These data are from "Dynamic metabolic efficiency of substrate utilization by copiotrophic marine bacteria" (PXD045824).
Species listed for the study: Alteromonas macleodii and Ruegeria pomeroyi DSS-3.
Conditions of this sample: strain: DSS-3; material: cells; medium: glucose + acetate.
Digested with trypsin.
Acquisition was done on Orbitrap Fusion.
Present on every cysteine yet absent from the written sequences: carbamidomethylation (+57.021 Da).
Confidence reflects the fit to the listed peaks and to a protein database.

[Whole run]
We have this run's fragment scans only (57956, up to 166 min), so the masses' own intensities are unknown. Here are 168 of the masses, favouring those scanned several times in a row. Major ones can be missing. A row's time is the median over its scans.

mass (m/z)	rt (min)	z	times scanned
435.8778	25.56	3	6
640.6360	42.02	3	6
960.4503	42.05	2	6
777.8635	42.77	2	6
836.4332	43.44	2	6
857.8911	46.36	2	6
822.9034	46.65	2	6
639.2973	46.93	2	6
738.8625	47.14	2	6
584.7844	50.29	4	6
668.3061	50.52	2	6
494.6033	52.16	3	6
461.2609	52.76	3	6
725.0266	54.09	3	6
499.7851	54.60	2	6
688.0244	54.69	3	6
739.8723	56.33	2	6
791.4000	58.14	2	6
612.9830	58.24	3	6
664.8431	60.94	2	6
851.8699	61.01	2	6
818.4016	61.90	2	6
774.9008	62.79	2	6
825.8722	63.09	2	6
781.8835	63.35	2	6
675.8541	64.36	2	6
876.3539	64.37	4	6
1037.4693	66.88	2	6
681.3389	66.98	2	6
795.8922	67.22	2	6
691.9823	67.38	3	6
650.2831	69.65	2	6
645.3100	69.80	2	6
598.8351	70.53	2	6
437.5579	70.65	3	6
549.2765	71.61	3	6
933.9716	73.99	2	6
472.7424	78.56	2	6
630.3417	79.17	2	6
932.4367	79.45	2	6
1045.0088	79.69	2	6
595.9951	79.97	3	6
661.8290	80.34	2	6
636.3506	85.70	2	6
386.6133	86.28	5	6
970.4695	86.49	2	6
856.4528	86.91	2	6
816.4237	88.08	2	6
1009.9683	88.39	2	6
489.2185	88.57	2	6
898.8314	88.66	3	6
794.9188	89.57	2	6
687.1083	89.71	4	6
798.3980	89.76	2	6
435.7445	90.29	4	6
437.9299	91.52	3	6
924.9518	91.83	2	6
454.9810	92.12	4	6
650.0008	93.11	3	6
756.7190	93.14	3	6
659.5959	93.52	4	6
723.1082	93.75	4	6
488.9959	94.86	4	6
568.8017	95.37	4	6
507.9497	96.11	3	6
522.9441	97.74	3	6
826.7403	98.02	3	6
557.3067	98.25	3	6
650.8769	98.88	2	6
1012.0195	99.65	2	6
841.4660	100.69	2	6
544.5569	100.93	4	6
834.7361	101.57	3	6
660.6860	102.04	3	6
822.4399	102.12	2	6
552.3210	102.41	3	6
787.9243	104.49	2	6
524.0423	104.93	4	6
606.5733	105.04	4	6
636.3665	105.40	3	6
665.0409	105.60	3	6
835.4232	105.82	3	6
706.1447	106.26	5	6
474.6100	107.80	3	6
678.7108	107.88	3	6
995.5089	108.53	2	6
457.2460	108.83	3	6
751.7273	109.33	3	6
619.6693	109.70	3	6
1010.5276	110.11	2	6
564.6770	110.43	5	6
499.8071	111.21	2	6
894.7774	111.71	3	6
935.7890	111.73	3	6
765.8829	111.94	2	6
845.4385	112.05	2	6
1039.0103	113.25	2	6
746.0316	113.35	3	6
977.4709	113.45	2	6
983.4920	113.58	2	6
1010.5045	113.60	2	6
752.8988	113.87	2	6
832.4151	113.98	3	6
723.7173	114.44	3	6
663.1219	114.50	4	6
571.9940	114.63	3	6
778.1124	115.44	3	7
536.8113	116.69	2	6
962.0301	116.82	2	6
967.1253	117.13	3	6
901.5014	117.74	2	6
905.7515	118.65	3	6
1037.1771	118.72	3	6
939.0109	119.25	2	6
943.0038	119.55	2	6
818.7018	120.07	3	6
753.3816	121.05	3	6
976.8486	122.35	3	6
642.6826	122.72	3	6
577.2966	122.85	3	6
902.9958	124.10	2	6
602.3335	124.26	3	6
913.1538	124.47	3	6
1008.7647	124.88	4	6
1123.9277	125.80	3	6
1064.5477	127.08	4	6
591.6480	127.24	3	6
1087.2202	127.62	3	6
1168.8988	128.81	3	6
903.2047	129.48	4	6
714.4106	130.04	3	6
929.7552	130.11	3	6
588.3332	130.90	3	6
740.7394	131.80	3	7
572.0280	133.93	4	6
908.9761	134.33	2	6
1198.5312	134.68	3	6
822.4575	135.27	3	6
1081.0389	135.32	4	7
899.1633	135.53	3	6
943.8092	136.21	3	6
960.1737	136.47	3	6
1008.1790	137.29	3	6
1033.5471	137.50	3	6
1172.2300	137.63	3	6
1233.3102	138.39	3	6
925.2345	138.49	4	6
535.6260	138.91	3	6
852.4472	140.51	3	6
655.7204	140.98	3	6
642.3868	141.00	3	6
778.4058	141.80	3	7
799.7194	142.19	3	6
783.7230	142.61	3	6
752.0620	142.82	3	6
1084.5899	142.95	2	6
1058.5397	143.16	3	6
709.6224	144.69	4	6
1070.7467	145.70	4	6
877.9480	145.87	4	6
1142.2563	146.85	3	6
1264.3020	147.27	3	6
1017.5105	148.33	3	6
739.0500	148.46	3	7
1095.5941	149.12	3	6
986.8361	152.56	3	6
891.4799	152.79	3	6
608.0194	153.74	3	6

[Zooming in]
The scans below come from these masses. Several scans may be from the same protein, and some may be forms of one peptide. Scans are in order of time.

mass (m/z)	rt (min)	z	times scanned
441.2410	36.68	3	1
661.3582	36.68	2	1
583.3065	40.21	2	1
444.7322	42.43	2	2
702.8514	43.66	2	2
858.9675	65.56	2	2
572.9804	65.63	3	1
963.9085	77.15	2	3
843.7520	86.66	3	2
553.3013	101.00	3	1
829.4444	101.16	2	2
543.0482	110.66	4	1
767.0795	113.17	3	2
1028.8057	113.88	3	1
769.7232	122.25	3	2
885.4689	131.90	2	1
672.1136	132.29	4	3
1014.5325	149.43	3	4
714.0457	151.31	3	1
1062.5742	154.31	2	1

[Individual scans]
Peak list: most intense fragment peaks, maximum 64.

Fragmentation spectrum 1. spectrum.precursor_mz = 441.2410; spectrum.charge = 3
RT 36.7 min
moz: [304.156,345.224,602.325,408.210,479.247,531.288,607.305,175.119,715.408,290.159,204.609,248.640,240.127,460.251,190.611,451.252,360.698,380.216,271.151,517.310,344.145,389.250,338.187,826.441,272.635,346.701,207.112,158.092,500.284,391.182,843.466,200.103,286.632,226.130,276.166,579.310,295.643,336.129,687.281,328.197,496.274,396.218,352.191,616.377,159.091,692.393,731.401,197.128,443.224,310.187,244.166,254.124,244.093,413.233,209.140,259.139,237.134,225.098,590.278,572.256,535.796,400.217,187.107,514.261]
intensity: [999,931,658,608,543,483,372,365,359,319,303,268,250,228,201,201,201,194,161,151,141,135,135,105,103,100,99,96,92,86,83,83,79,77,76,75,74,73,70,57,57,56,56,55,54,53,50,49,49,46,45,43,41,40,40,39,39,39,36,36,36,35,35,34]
Fragment assignments: 158.09 -> y1-NH3, 175.12 -> y1, 200.10 -> internal AQ, 204.61 -> b3++, 240.13 -> b4++, 244.09 -> internal ADG, 254.12 -> b2-NH3, 271.15 -> b2, 295.64 -> b5-NH3++, 304.16 -> b5++, 328.20 -> y3-NH3, 345.22 -> y3, 360.70 -> b6++, 380.22 -> a3, 391.18 -> b3-NH3, 396.22 -> b7++, 408.21 -> b3, 413.23 -> y8-H2O++, 443.22 -> y4-NH3, 451.25 -> a4, 460.25 -> y4, 479.25 -> b4, 514.26 -> y5-NH3, 531.29 -> y5, 579.31 -> a5, 590.28 -> b5-NH3, 602.33 -> y6, 607.31 -> b5, 715.41 -> y7, 826.44 -> y8-NH3, 843.47 -> y8
Candidate: RNHAQLAADGIR
Confidence in the match: near certain, 99%
From: Coenzyme A biosynthesis bifunctional protein CoaBC (coaBC, Q5LWD4)
Likely interfering peptide: ESHVHDVQITR, 3+, precursor 440.89. Ions: 276.17 -> y2, 389.25 -> y3, 517.31 -> y4, 616.38 -> y5, 731.40 -> y6

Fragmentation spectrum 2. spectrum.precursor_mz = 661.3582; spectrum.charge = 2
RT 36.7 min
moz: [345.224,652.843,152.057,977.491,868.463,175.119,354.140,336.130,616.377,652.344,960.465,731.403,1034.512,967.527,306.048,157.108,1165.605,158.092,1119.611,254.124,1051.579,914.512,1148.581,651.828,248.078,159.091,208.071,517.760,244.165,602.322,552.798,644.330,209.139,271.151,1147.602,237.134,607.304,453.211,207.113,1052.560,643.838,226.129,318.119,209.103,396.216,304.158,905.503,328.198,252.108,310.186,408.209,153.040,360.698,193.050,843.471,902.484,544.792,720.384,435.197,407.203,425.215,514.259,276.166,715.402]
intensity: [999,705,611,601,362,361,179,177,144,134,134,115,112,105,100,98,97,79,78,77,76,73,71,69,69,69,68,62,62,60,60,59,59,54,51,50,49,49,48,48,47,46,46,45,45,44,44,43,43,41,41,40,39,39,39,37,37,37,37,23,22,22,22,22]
Same neutral mass as scan 1, at another charge and at about the same time. Shared peaks include scan 1's b5, b6++, b7++, y1, y3, y6, y7 and y8.
Fragment assignments: 157.11 -> y1-H2O, 158.09 -> y1-NH3, 175.12 -> y1, 209.10 -> internal HA, 252.11 -> internal NH, 254.12 -> b2-NH3, 271.15 -> b2, 328.20 -> y3-NH3, 345.22 -> y3, 360.70 -> b6++, 396.22 -> b7++, 408.21 -> b3, 514.26 -> y5-NH3, 517.76 -> b10++, 602.32 -> y6, 607.30 -> b5, 652.34 -> p-H2O++, 652.84 -> p-NH3++, 715.40 -> y7, 720.38 -> b6, 843.47 -> y8, 914.51 -> y9, 960.47 -> b9-NH3, 977.49 -> b9, 1034.51 -> b10, 1147.60 -> b11, 1148.58 -> y11-NH3, 1165.61 -> y11
Candidate: RNHAQLAADGIR
Confidence in the match: near certain, 99%
From: Coenzyme A biosynthesis bifunctional protein CoaBC (coaBC, Q5LWD4)
Likely interfering peptide: ESHVHDVQITR, 2+, precursor 660.84. Ions: 276.17 -> y2, 354.14 -> b3, 453.21 -> b4, 616.38 -> y5, 731.40 -> y6, 868.46 -> y7, 967.53 -> y8

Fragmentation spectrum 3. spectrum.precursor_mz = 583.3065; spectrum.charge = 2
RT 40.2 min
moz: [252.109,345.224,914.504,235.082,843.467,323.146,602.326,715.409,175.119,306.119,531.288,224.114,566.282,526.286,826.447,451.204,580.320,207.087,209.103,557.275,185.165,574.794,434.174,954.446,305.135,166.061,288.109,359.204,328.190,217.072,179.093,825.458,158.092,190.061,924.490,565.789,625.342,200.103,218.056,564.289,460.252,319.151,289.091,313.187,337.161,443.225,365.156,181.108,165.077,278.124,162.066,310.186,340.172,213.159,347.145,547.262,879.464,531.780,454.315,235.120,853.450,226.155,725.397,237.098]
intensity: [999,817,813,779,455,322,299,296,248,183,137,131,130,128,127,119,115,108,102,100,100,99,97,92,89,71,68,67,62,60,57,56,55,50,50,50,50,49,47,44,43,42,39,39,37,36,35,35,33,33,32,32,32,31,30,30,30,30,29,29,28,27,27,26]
Compared with scan 1, this peptide measures about 156.10 Da lighter. The peaks in common include scan 1's y1, y3, y4, y5, y6, y7 and y8. Shifted by that mass: that scan's b3 to 252.11 (b2 here), b4 to 323.15 (b3 here), b5 to 451.20 (b4 here).
Fragment assignments: 158.09 -> y1-NH3, 175.12 -> y1, 181.11 -> internal HA-CO, 200.10 -> internal AQ, 209.10 -> internal HA, 224.11 -> a2, 235.08 -> b2-NH3, 252.11 -> b2, 305.14 -> b3-H2O, 306.12 -> b3-NH3, 313.19 -> internal AQL, 323.15 -> b3, 337.16 -> internal HAQ, 345.22 -> y3, 434.17 -> b4-NH3, 443.23 -> y4-NH3, 451.20 -> b4, 460.25 -> y4, 526.29 -> y10++, 531.29 -> y5, 547.26 -> b5-NH3, 564.29 -> b5, 574.79 -> p-NH3++, 602.33 -> y6, 715.41 -> y7, 825.46 -> y8-H2O, 826.45 -> y8-NH3, 843.47 -> y8, 914.50 -> y9
Candidate: NHAQLAADGIR
Confidence in the match: near certain, 99%
From: Coenzyme A biosynthesis bifunctional protein CoaBC (coaBC, Q5LWD4)

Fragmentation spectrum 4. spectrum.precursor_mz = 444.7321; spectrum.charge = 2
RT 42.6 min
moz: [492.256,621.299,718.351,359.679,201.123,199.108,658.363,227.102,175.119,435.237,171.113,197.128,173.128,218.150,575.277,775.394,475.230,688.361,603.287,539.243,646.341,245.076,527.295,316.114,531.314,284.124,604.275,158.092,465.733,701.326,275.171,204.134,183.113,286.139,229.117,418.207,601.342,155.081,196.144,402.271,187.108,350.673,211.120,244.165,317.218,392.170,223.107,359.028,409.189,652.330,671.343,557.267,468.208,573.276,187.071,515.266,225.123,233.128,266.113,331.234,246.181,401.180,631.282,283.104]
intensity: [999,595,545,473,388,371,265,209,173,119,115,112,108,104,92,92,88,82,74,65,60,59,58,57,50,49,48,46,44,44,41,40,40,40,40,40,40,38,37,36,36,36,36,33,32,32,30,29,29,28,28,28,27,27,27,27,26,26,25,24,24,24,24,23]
Fragment assignments: 155.08 -> internal GP, 158.09 -> y1-NH3, 171.11 -> b2, 175.12 -> y1, 187.07 -> internal EG, 197.13 -> internal VP, 199.11 -> internal PE-CO, 227.10 -> internal PE, 266.11 -> internal PEG-H2O, 284.12 -> internal PEG, 350.67 -> y6-H2O++, 359.68 -> y6++, 418.21 -> y3-NH3, 435.24 -> y3, 475.23 -> y4-NH3, 492.26 -> y4, 603.29 -> y5-H2O, 604.28 -> y5-NH3, 621.30 -> y5, 701.33 -> y6-NH3, 718.35 -> y6
Candidate: AVPEGPYR
Confidence in the match: near certain, 99%
From: UPF0262 protein SPOA0072 (SPOA0072, Q5LLF5)

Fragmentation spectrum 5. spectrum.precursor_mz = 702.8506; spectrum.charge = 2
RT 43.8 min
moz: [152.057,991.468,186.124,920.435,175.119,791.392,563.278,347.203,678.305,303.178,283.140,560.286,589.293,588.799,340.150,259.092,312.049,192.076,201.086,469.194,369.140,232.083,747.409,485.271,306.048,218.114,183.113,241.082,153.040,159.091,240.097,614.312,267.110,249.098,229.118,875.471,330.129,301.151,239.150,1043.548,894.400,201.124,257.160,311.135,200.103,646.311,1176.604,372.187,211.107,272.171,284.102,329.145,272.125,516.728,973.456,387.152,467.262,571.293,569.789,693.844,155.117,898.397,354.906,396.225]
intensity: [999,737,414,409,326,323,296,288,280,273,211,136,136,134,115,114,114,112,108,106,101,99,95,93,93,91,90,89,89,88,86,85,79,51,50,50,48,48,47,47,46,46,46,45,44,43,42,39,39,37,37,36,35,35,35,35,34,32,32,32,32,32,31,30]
Fragment assignments: 175.12 -> y1, 186.12 -> internal GK, 201.09 -> internal AE, 201.12 -> a2, 211.11 -> b2-H2O, 229.12 -> b2, 257.16 -> internal GKA, 301.15 -> internal DGK, 347.20 -> y3, 372.19 -> internal DGKA, 396.23 -> b4-H2O, 467.26 -> b5-H2O, 485.27 -> b5, 560.29 -> y10++, 563.28 -> y5, 588.80 -> y11++, 614.31 -> b6, 646.31 -> y12++, 678.31 -> y6, 693.84 -> p-H2O++, 791.39 -> y7, 920.44 -> y8, 973.46 -> y9-H2O, 991.47 -> y9
Candidate: LDGKAEIDTDTAR
Confidence in the match: near certain, 99%
From: UPF0262 protein SPOA0072 (SPOA0072, Q5LLF5)

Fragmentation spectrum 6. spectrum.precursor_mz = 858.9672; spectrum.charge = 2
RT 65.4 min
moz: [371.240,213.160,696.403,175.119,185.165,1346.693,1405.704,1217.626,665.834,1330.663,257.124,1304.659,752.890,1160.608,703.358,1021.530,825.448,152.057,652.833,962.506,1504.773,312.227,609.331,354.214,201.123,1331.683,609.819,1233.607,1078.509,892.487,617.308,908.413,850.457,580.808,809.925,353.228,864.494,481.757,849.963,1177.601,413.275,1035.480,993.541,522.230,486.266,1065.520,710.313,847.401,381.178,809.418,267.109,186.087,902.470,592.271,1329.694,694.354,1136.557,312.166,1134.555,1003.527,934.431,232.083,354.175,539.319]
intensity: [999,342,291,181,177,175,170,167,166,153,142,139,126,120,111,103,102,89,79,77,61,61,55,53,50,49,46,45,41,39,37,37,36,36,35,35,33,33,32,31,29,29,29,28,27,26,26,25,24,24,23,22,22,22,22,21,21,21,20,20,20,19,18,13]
Fragment assignments: 175.12 -> y1, 185.17 -> a2, 201.12 -> internal VT, 213.16 -> b2, 267.11 -> internal HE, 312.23 -> b3, 353.23 -> y3-H2O, 354.21 -> y3-NH3, 371.24 -> y3, 413.28 -> b4, 481.76 -> y8++, 486.27 -> y4, 539.32 -> b6-H2O, 580.81 -> y10++, 652.83 -> y12++, 694.35 -> y13-H2O++, 696.40 -> y6, 703.36 -> y13++, 752.89 -> y14++, 825.45 -> y7, 849.96 -> p-H2O++, 850.46 -> p-NH3++, 864.49 -> a9, 892.49 -> b9, 962.51 -> y8, 993.54 -> a10, 1003.53 -> b10-H2O, 1021.53 -> b10, 1160.61 -> y10, 1217.63 -> y11, 1304.66 -> y12, 1346.69 -> b13, 1405.70 -> y13, 1504.77 -> y14
Candidate: VLVTSGPTHEPIDPVR
Confidence in the match: near certain, 99%
From: Coenzyme A biosynthesis bifunctional protein CoaBC (coaBC, Q5LWD4)

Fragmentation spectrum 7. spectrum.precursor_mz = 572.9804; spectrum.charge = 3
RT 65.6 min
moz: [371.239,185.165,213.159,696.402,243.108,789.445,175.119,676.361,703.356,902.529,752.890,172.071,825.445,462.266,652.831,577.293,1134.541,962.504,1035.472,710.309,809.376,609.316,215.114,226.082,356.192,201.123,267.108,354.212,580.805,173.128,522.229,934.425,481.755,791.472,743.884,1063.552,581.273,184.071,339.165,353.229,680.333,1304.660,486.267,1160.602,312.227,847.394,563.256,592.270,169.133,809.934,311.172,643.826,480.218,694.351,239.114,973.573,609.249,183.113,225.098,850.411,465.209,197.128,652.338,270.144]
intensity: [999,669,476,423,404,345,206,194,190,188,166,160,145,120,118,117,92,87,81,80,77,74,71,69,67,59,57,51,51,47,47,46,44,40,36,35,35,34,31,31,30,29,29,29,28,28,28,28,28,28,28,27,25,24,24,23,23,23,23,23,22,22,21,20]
The same neutral mass as scan 6, at another charge and at about the same time. Shared peaks include that scan's y8, y8++, y10, y10++, y12, y12++, y13++ and y14++.
Fragment assignments: 169.13 -> internal PV-CO, 173.13 -> internal VT-CO, 175.12 -> y1, 183.11 -> internal VT-H2O, 185.17 -> a2, 197.13 -> internal PV, 201.12 -> internal VT, 213.16 -> b2, 239.11 -> internal TH, 267.11 -> internal HE, 312.23 -> b3, 353.23 -> y3-H2O, 354.21 -> y3-NH3, 371.24 -> y3, 465.21 -> internal PTHE, 481.76 -> y8++, 486.27 -> y4, 580.81 -> y10++, 609.32 -> y11++, 643.83 -> y12-H2O++, 652.83 -> y12++, 694.35 -> y13-H2O++, 696.40 -> y6, 703.36 -> y13++, 743.88 -> y14-H2O++, 752.89 -> y14++, 825.45 -> y7, 962.50 -> y8, 1063.55 -> y9, 1160.60 -> y10, 1304.66 -> y12
Candidate: VLVTSGPTHEPIDPVR
Confidence in the match: near certain, 99%
From: Coenzyme A biosynthesis bifunctional protein CoaBC (coaBC, Q5LWD4)
Likely interfering peptide: NGAILVDTVSR, 2+, precursor 572.82. Ions: 172.07 -> b2, 243.11 -> b3, 356.19 -> b4, 462.27 -> y4, 577.29 -> y5, 676.36 -> y6, 789.45 -> y7, 902.53 -> y8, 973.57 -> y9

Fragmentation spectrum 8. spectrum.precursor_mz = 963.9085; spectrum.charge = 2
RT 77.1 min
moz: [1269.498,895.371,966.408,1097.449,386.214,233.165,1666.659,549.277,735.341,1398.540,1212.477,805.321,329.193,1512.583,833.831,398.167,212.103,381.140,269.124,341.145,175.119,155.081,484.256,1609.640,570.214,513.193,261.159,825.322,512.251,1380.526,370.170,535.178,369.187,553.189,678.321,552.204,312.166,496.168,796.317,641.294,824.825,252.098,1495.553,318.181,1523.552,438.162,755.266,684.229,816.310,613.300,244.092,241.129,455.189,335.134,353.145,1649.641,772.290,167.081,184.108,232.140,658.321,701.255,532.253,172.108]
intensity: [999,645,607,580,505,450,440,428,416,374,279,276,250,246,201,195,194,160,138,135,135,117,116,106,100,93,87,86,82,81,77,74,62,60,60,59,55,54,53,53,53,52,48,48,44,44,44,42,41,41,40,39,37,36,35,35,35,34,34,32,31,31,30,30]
Fragment assignments: 155.08 -> internal GP, 175.12 -> y1, 184.11 -> internal PN-CO, 212.10 -> internal PN, 232.14 -> y2, 233.17 -> a2, 244.09 -> internal NE, 261.16 -> b2, 269.12 -> internal GPN, 312.17 -> y3-NH3, 318.18 -> b3, 329.19 -> y3, 341.15 -> internal PNE, 369.19 -> y4-NH3, 386.21 -> y4, 398.17 -> internal GPNE, 512.25 -> b5-NH3, 513.19 -> internal PNEGD, 532.25 -> y5-NH3, 549.28 -> y5, 641.29 -> b6-NH3, 658.32 -> b6, 678.32 -> y6, 735.34 -> y7, 796.32 -> y15-H2O++, 805.32 -> y15++, 824.83 -> y16-H2O++, 825.32 -> y16-NH3++, 833.83 -> y16++, 895.37 -> y8, 966.41 -> y9, 1097.45 -> y10, 1212.48 -> y11, 1269.50 -> y12, 1380.53 -> y13-H2O, 1398.54 -> y13, 1495.55 -> y14-NH3, 1512.58 -> y14, 1609.64 -> y15, 1649.64 -> y16-NH3, 1666.66 -> y16
Candidate: FIGPNEGDMACGEYGPGR
Confidence in the match: near certain, 99%
From: Coenzyme A biosynthesis bifunctional protein CoaBC (coaBC, Q5LWD4)

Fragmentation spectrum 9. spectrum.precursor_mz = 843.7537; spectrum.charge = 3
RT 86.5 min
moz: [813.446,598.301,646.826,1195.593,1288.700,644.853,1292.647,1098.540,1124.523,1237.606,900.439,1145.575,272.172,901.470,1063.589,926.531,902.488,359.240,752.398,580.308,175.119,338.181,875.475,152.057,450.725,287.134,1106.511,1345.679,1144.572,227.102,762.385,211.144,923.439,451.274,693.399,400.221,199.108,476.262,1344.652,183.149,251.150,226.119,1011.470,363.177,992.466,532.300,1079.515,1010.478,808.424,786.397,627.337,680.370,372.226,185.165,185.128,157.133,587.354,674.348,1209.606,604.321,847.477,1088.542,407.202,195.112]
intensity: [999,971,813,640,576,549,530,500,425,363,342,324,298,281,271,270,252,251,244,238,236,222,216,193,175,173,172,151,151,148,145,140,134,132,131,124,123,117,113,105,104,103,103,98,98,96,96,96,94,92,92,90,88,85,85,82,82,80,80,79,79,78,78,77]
Fragment assignments: 175.12 -> y1, 183.15 -> internal LP-CO, 195.11 -> internal PP, 199.11 -> internal PT, 211.14 -> internal LP, 227.10 -> internal PE, 251.15 -> internal HI, 287.13 -> y2-NH3, 338.18 -> b3, 450.73 -> y7++, 580.31 -> b5, 598.30 -> y10++, 646.83 -> y11++, 674.35 -> y5, 693.40 -> b6, 808.42 -> b7, 900.44 -> y7, 923.44 -> b8, 992.47 -> b9-H2O, 1010.48 -> b9, 1098.54 -> y9, 1106.51 -> b10-H2O, 1124.52 -> b10, 1195.59 -> y10, 1209.61 -> a11, 1237.61 -> b11, 1292.65 -> y11
Candidate: ISHIELDDSNLPPPTPEIEQER
Confidence in the match: near certain, 99%
From: UPF0262 protein SPOA0072 (SPOA0072, Q5LLF5)

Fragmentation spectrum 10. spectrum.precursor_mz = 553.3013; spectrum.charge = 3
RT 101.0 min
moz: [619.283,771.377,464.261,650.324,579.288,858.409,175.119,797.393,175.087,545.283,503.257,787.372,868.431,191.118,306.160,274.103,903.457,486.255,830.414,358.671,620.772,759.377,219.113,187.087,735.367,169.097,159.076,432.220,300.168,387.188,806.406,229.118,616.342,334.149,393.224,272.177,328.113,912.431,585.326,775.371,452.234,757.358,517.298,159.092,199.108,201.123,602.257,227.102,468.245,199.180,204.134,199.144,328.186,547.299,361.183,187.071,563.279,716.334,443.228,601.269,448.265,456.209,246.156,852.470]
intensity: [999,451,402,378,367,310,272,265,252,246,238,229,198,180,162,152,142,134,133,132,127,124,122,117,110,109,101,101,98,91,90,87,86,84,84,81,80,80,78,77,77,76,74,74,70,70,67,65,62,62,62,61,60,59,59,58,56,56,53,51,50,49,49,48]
Fragment assignments: 159.08 -> b2, 204.13 -> y2, 274.10 -> b3, 387.19 -> b4, 443.23 -> y9-H2O++, 448.27 -> y4, 452.23 -> y9++, 468.25 -> b5-H2O, 486.26 -> b5, 547.30 -> p-H2O+++, 563.28 -> y5, 585.33 -> b6, 735.37 -> y7, 806.41 -> y8, 852.47 -> b9, 903.46 -> y9
Candidate: SADLVVVAPATADLMGK
Confidence in the match: near certain, 99%
From: Coenzyme A biosynthesis bifunctional protein CoaBC (coaBC, Q5LWD4)
Likely interfering peptide: RFAEDPAAFADAFAR, 3+, precursor 552.27. Ions: 175.12 -> y1, 246.16 -> y2, 393.22 -> y3, 464.26 -> y4, 579.29 -> y5, 619.28 -> b5, 650.32 -> y6, 716.33 -> b6, 787.37 -> b7, 797.39 -> y7, 858.41 -> b8, 868.43 -> y8

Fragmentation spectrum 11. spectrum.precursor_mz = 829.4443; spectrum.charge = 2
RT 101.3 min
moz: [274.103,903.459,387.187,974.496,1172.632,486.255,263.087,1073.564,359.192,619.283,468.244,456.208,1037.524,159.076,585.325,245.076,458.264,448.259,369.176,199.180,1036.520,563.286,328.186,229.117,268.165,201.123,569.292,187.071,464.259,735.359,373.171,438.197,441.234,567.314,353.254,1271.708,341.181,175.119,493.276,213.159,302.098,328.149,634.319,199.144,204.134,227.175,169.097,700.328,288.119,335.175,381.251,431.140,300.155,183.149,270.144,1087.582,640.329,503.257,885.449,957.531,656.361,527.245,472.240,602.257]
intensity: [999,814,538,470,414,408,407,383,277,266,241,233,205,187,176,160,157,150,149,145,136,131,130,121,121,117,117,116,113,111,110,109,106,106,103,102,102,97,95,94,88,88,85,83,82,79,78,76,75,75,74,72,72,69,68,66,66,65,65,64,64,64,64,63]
The same neutral mass as scan 10, in a different charge state and at about the same time. Shared peaks include that scan's b3, b4, b5, b6, y2, y4, y5 and y9.
Fragment assignments: 159.08 -> b2, 169.10 -> internal AP, 187.07 -> internal AD, 199.14 -> internal VV, 201.12 -> internal DL-CO, 204.13 -> y2, 213.16 -> internal LV, 229.12 -> internal DL, 268.17 -> internal VAP, 270.14 -> internal PAT, 274.10 -> b3, 288.12 -> internal TAD, 300.16 -> internal ADL, 328.19 -> internal DLV, 335.18 -> y3, 341.18 -> internal APAT, 359.19 -> a4, 369.18 -> b4-H2O, 387.19 -> b4, 448.26 -> y4, 456.21 -> internal PATAD, 458.26 -> a5, 468.24 -> b5-H2O, 486.26 -> b5, 563.29 -> y5, 567.31 -> b6-H2O, 569.29 -> internal PATADL, 585.33 -> b6, 634.32 -> y6, 885.45 -> y9-H2O, 903.46 -> y9, 974.50 -> y10, 1073.56 -> y11, 1172.63 -> y12, 1271.71 -> y13
Candidate: SADLVVVAPATADLMGK
Confidence in the match: near certain, 99%
From: Coenzyme A biosynthesis bifunctional protein CoaBC (coaBC, Q5LWD4)

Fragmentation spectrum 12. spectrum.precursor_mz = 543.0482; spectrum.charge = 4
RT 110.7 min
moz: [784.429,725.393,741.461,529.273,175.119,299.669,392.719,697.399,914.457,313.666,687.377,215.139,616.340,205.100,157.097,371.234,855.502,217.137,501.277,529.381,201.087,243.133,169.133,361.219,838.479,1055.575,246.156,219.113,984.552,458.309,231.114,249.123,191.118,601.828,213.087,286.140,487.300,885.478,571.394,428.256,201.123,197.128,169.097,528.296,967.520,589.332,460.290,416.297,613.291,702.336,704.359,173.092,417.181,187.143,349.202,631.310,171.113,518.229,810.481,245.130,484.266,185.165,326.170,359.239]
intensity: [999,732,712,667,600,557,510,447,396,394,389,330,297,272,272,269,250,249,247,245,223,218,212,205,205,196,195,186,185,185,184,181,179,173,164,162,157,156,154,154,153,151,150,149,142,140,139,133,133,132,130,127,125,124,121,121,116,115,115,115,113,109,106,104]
Fragment assignments: 175.12 -> y1, 286.14 -> internal DGL, 313.67 -> b6++, 326.17 -> internal PDI, 371.23 -> y6++, 416.30 -> y3, 428.26 -> y7++, 484.27 -> b9++, 501.28 -> a5, 528.30 -> y9++, 529.27 -> b5, 529.38 -> y4, 601.83 -> y10++, 697.40 -> a7, 725.39 -> b7, 741.46 -> y6, 810.48 -> a8, 838.48 -> b8, 855.50 -> y7, 967.52 -> b9, 984.55 -> y8, 1055.58 -> y9
Candidate: SRDGLPVLEFAENPDILKR
Confidence in the match: near certain, 99%
From: Coenzyme A biosynthesis bifunctional protein CoaBC (coaBC, Q5LWD4)

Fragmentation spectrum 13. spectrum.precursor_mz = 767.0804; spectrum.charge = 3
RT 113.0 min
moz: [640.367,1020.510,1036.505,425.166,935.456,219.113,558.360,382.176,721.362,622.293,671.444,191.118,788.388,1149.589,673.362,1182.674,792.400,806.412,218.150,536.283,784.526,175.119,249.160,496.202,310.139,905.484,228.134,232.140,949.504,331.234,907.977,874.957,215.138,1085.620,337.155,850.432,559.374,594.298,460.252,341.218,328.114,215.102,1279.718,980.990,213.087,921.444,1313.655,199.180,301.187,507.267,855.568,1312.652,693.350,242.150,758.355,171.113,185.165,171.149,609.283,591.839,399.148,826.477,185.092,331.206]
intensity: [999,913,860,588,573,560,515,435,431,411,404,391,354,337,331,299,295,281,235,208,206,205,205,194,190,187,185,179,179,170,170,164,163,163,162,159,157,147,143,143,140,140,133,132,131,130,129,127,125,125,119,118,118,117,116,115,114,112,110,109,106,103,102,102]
Fragment assignments: 171.11 -> internal VA, 185.09 -> internal DP-CO, 213.09 -> internal DP, 215.10 -> b2, 218.15 -> y2, 228.13 -> internal GAV, 242.15 -> internal LGA, 310.14 -> internal DPP, 328.11 -> internal PDD, 331.23 -> y3, 341.22 -> internal LGAV, 399.15 -> internal PDDA, 425.17 -> internal DPPD, 496.20 -> internal PPDDA, 558.36 -> y6, 591.84 -> y12++, 594.30 -> a6, 609.28 -> internal PPDDAL, 622.29 -> b6, 640.37 -> y13++, 671.44 -> y7, 721.36 -> b7, 758.36 -> b15++, 784.53 -> y8, 792.40 -> b8, 855.57 -> y9, 905.48 -> b9, 1020.51 -> b10, 1085.62 -> y11, 1182.67 -> y12, 1279.72 -> y13
Candidate: VDAAQHVALDPPDDALLGAVLAK
Confidence in the match: near certain, 99%
From: Chromosomal replication initiator protein DnaA domain-containing protein (SPO1118, Q5LUD6)
Likely interfering peptide: AFYLTFDNVEVGR, 2+, precursor 765.88. Ions: 175.12 -> y1, 219.11 -> b2, 232.14 -> y2, 331.21 -> y3, 382.18 -> b3, 460.25 -> y4, 673.36 -> y6, 788.39 -> y7, 935.46 -> y8, 1036.51 -> y9, 1149.59 -> y10, 1312.65 -> y11

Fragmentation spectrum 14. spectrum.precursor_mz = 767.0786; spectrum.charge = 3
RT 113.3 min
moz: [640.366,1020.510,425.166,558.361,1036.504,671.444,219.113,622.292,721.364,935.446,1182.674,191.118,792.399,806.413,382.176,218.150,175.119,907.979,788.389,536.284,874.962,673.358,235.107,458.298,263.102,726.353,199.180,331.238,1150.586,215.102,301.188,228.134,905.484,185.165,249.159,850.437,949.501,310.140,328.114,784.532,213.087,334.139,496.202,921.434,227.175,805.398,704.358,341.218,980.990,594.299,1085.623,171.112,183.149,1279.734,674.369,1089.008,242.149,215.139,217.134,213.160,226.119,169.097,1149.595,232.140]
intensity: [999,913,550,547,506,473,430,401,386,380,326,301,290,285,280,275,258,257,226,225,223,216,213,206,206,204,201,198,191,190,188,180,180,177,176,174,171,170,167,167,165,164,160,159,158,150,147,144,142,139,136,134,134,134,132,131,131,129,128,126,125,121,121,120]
The same precursor as scan 13 and at about the same time. Shared peaks include scan 13's y2, y6, y7, y8, y11, y12, y13 and y13++.
Fragment assignments: 215.10 -> b2, 218.15 -> y2, 228.13 -> internal GAV, 242.15 -> internal LGA, 310.14 -> internal DPP, 328.11 -> internal PDD, 341.22 -> internal LGAV, 425.17 -> internal DPPD, 496.20 -> internal PPDDA, 558.36 -> y6, 594.30 -> a6, 622.29 -> b6, 640.37 -> y13++, 671.44 -> y7, 721.36 -> b7, 784.53 -> y8, 792.40 -> b8, 905.48 -> b9, 1020.51 -> b10, 1085.62 -> y11, 1182.67 -> y12, 1279.73 -> y13
Candidate: VDAAQHVALDPPDDALLGAVLAK
Confidence in the match: near certain, 99%
From: Chromosomal replication initiator protein DnaA domain-containing protein (SPO1118, Q5LUD6)
Likely interfering peptide: AFYLTFDNVEVGR, 2+, precursor 765.88. Ions: 175.12 -> y1, 219.11 -> b2, 232.14 -> y2, 382.18 -> b3, 673.36 -> y6, 788.39 -> y7, 1036.50 -> y9, 1149.60 -> y10

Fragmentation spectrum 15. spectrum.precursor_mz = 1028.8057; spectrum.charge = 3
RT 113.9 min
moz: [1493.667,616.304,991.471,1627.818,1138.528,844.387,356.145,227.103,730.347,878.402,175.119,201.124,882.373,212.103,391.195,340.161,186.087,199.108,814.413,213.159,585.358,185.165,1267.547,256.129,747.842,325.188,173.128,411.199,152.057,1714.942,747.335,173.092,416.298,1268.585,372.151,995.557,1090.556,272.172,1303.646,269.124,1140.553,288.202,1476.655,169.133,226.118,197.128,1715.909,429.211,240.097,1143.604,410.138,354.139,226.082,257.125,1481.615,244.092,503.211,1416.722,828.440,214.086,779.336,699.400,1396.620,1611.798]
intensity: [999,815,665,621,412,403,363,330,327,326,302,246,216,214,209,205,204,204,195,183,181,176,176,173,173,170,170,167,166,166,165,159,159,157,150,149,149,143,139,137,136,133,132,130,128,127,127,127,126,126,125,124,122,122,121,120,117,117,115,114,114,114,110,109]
Fragment assignments: no ion series assigned
Candidate: unknown
Part of the spectrum fits: VIFM[Oxidation]DAGQIVEQNEPEEFFNNPQSER, 3+, precursor 1028.47. Ions: 175.12 -> y1, 213.16 -> b2, 391.20 -> y3, 616.30 -> y5, 730.35 -> y6, 844.39 -> y7, 878.40 -> b8, 1090.56 -> b10, 1138.53 -> y9, 1396.62 -> y11, 1493.67 -> y12

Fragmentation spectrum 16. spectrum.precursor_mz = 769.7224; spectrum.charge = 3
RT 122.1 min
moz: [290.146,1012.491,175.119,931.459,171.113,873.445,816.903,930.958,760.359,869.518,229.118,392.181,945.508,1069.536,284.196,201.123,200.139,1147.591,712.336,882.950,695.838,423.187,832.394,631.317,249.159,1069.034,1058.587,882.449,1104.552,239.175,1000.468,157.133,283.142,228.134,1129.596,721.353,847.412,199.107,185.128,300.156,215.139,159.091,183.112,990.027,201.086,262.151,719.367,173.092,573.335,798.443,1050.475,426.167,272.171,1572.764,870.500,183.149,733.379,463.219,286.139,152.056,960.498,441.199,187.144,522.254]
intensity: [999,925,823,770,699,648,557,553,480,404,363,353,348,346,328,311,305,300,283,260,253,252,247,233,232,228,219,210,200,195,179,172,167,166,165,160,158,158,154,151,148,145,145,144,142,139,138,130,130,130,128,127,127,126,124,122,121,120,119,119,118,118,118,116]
Fragment assignments: 157.13 -> internal AI-CO, 171.11 -> b2, 175.12 -> y1, 185.13 -> internal AI, 201.12 -> internal DL-CO, 229.12 -> internal DL, 284.20 -> b3, 290.15 -> y2, 392.18 -> internal IYD, 463.22 -> internal AIYD, 631.32 -> y11++, 695.84 -> y12++, 712.34 -> y6-NH3, 760.36 -> y13++, 816.90 -> y14++, 873.45 -> y15++, 930.96 -> y16++, 931.46 -> y16++ isotope, 1012.49 -> y17++, 1069.03 -> y18++, 1069.54 -> y18++ isotope, 1104.55 -> y19++, 1147.59 -> y10
Candidate: VAIYDLLEENSFALPARDDR
Confidence in the match: near certain, 99%
From: UPF0262 protein SPOA0072 (SPOA0072, Q5LLF5)

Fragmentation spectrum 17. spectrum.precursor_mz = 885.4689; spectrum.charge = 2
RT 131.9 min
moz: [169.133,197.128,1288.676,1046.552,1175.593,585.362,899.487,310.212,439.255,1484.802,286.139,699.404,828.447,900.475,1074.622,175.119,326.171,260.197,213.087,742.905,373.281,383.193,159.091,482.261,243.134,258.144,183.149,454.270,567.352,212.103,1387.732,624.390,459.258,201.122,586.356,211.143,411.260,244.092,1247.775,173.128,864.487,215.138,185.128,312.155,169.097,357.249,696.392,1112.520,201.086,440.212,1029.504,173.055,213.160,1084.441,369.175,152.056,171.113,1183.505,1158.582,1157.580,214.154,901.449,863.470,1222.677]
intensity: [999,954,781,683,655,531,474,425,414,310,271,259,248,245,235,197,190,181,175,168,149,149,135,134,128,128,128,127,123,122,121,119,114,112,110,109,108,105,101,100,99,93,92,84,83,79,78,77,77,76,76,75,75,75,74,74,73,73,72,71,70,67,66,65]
Fragment assignments: 169.13 -> internal PV-CO, 171.11 -> internal GL, 173.06 -> b2, 183.15 -> internal LP-CO, 197.13 -> internal PV, 201.09 -> internal AE, 211.14 -> internal LP, 212.10 -> internal NP, 213.09 -> internal PD, 213.16 -> internal VL, 215.14 -> internal LE-CO, 243.13 -> internal LE, 244.09 -> internal EN, 258.14 -> a3, 260.20 -> y2, 286.14 -> b3, 310.21 -> internal LPV, 326.17 -> internal PDI, 373.28 -> y3, 383.19 -> b4, 439.26 -> internal PVLE, 440.21 -> internal NPDI, 454.27 -> a5, 482.26 -> b5, 567.35 -> y5-H2O, 585.36 -> y5, 699.40 -> y6, 742.91 -> y13++, 828.45 -> y7, 899.49 -> y8, 1046.55 -> y9, 1157.58 -> y10-H2O, 1158.58 -> y10-H2O isotope, 1175.59 -> y10, 1288.68 -> y11, 1484.80 -> y13
Candidate: DGLPVLEFAENPDILK
Confidence in the match: near certain, 99%
From: Coenzyme A biosynthesis bifunctional protein CoaBC (coaBC, Q5LWD4)

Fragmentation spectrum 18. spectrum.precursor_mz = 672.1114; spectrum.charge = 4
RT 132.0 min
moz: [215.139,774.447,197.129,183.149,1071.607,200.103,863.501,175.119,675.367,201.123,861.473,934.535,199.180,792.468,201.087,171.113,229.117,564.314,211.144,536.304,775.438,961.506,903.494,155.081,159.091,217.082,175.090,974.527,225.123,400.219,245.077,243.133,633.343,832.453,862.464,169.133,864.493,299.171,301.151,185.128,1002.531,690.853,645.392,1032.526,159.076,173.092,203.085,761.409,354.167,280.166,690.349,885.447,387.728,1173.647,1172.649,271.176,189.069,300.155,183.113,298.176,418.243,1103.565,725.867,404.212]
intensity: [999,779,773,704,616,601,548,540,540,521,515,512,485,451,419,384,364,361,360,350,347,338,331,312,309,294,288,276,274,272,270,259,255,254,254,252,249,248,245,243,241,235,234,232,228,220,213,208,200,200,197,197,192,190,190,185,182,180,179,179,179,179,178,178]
Fragment assignments: 200.10 -> b3, 271.18 -> a4, 280.17 -> internal VTP-H2O, 298.18 -> internal VTP, 299.17 -> b4, 301.15 -> internal TGAA, 387.73 -> y8++, 400.22 -> b5, 404.21 -> y4, 536.30 -> y11++, 675.37 -> y7, 774.45 -> y8, 792.47 -> b9-H2O, 861.47 -> y9, 1071.61 -> y11, 1172.65 -> y12, 1173.65 -> y12 isotope
Candidate: GAAVTPVLTGAAEEFVTPLSVSALAGEK
Confidence in the match: very likely, 90%
From: Coenzyme A biosynthesis bifunctional protein CoaBC (coaBC, Q5LWD4)

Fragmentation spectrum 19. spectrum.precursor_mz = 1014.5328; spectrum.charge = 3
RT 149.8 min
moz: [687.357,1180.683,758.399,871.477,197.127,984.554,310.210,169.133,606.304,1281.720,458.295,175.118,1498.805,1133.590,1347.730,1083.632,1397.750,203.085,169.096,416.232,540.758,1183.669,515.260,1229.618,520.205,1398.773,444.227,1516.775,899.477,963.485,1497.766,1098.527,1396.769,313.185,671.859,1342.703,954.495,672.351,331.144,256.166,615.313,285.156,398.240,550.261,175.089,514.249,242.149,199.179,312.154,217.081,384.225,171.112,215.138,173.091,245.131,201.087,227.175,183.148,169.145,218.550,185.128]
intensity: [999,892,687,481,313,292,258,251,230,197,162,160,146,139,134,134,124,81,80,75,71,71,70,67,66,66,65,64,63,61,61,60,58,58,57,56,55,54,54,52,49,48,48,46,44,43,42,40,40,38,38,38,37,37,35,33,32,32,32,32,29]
Fragment assignments: 169.10 -> internal AP, 169.13 -> internal PV-CO, 171.11 -> internal GL, 173.09 -> internal AT, 175.09 -> a2, 175.12 -> y1, 185.13 -> internal LA, 197.13 -> internal PV, 199.18 -> internal LL-CO, 203.09 -> b2, 215.14 -> internal TL, 217.08 -> internal TD, 227.18 -> internal LL, 242.15 -> internal AGL, 245.13 -> internal LM, 310.21 -> internal PVL, 313.19 -> internal AAGL, 331.14 -> b4, 416.23 -> a5, 444.23 -> b5, 515.26 -> b6, 687.36 -> y6, 758.40 -> y7, 871.48 -> y8, 984.55 -> y9, 1083.63 -> y10, 1098.53 -> b12-H2O, 1180.68 -> y11, 1229.62 -> b13, 1281.72 -> y12, 1342.70 -> b14, 1347.73 -> y26-NH3++, 1396.77 -> y13
Candidate: MAAGLANDLASTLLMATDTPVLIAPAMNVR
Confidence in the match: near certain, 99%
From: Coenzyme A biosynthesis bifunctional protein CoaBC (coaBC, Q5LWD4)

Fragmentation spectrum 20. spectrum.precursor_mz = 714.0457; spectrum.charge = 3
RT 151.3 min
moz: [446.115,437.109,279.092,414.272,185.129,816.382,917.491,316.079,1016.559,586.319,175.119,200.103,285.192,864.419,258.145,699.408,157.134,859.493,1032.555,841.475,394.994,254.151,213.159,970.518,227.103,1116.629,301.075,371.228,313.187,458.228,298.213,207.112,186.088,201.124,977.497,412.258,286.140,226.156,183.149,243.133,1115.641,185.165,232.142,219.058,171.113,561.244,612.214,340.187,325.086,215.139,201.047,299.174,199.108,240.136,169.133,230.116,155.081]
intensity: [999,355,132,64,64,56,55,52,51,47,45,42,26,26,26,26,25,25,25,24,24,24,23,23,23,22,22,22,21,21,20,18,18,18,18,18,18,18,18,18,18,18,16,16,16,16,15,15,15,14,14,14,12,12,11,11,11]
Fragment assignments: 414.27 -> y4, 586.32 -> y6, 699.41 -> y7, 816.38 -> b7, 841.48 -> y9, 970.52 -> y10
Candidate: M[Oxidation]SEPLEIVAAIEAALGDGPLK
Confidence in the match: very likely, 90%
From: Coenzyme A biosynthesis bifunctional protein CoaBC (coaBC, Q5LWD4)

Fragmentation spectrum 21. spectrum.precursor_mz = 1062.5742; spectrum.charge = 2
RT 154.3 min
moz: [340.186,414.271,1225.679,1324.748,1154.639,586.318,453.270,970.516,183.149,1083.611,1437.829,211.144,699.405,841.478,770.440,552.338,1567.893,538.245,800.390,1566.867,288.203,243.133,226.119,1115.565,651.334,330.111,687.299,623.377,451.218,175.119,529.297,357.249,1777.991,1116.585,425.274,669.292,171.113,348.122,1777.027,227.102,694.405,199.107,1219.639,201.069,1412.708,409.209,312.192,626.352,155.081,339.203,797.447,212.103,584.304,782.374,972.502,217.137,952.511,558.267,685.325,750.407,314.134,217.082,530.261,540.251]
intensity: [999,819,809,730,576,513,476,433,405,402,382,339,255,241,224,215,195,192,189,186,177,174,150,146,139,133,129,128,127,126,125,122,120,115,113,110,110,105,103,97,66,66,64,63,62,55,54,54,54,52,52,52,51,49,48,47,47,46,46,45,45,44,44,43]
Against scan 20, this peptide measures about 15.98 Da lighter. Shared peaks include scan 20's y4, y6, y7, y9 and y10. Shifted by that mass: scan 20's b7 to 800.39.
Fragment assignments: 155.08 -> internal GP, 171.11 -> internal VA, 183.15 -> internal PL-CO, 199.11 -> internal EP-CO, 201.07 -> b2-H2O, 211.14 -> internal PL, 217.08 -> internal SE, 227.10 -> internal EP, 243.13 -> internal LE, 314.13 -> internal SEP, 330.11 -> b3-H2O, 340.19 -> internal EPL, 348.12 -> b3, 357.25 -> y3, 414.27 -> y4, 453.27 -> internal PLEI, 529.30 -> y5, 540.25 -> b5-H2O, 552.34 -> internal PLEIV, 586.32 -> y6, 623.38 -> internal PLEIVA, 669.29 -> b6-H2O, 687.30 -> b6, 699.41 -> y7, 770.44 -> y8, 782.37 -> b7-H2O, 800.39 -> b7, 841.48 -> y9, 952.51 -> y10-H2O, 970.52 -> y10, 1083.61 -> y11, 1154.64 -> y12, 1225.68 -> y13, 1324.75 -> y14, 1437.83 -> y15, 1566.87 -> y16, 1777.03 -> y18
Candidate: MSEPLEIVAAIEAALGDGPLK
Confidence in the match: very likely, 90%
From: Coenzyme A biosynthesis bifunctional protein CoaBC (coaBC, Q5LWD4)

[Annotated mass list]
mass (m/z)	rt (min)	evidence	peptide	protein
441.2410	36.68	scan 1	RNHAQLAADGIR	coaBC
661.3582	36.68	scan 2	RNHAQLAADGIR	coaBC
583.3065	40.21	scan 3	NHAQLAADGIR	coaBC
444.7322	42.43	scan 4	AVPEGPYR	SPOA0072
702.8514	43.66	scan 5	LDGKAEIDTDTAR	SPOA0072
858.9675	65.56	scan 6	VLVTSGPTHEPIDPVR	coaBC
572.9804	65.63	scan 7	VLVTSGPTHEPIDPVR	coaBC
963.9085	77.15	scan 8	FIGPNEGDMACGEYGPGR	coaBC
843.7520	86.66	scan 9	ISHIELDDSNLPPPTPEIEQER	SPOA0072
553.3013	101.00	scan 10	SADLVVVAPATADLMGK	coaBC
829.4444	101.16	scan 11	SADLVVVAPATADLMGK	coaBC
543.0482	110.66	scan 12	SRDGLPVLEFAENPDILKR	coaBC
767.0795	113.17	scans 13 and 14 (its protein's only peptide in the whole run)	VDAAQHVALDPPDDALLGAVLAK	Chromosomal replication initiator protein DnaA domain-containing protein (Q5LUD6) (rests on one peptide)
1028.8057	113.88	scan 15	unlabelled	-
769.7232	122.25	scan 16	VAIYDLLEENSFALPARDDR	SPOA0072
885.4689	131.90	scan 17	DGLPVLEFAENPDILK	coaBC
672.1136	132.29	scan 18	GAAVTPVLTGAAEEFVTPLSVSALAGEK	coaBC
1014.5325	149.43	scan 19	MAAGLANDLASTLLMATDTPVLIAPAMNVR	coaBC
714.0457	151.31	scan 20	M[Oxidation]SEPLEIVAAIEAALGDGPLK	coaBC
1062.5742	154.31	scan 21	MSEPLEIVAAIEAALGDGPLK	coaBC

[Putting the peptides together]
- Scans 1, 2, 3, 6, 7, 8, 10, 11, 12, 17, 18, 19, 20 and 21: 10 peptides of Coenzyme A biosynthesis bifunctional protein CoaBC (coaBC, Q5LWD4). These scans cover residues 31-58, 80-126, 135-185, 189-204 and 290-308 of its 398 residues.
- Scans 4, 5, 9 and 16: 4 peptides of UPF0262 protein SPOA0072 (SPOA0072, Q5LLF5). These scans cover residues 6-27, 29-56 and 136-148 of its 161 residues.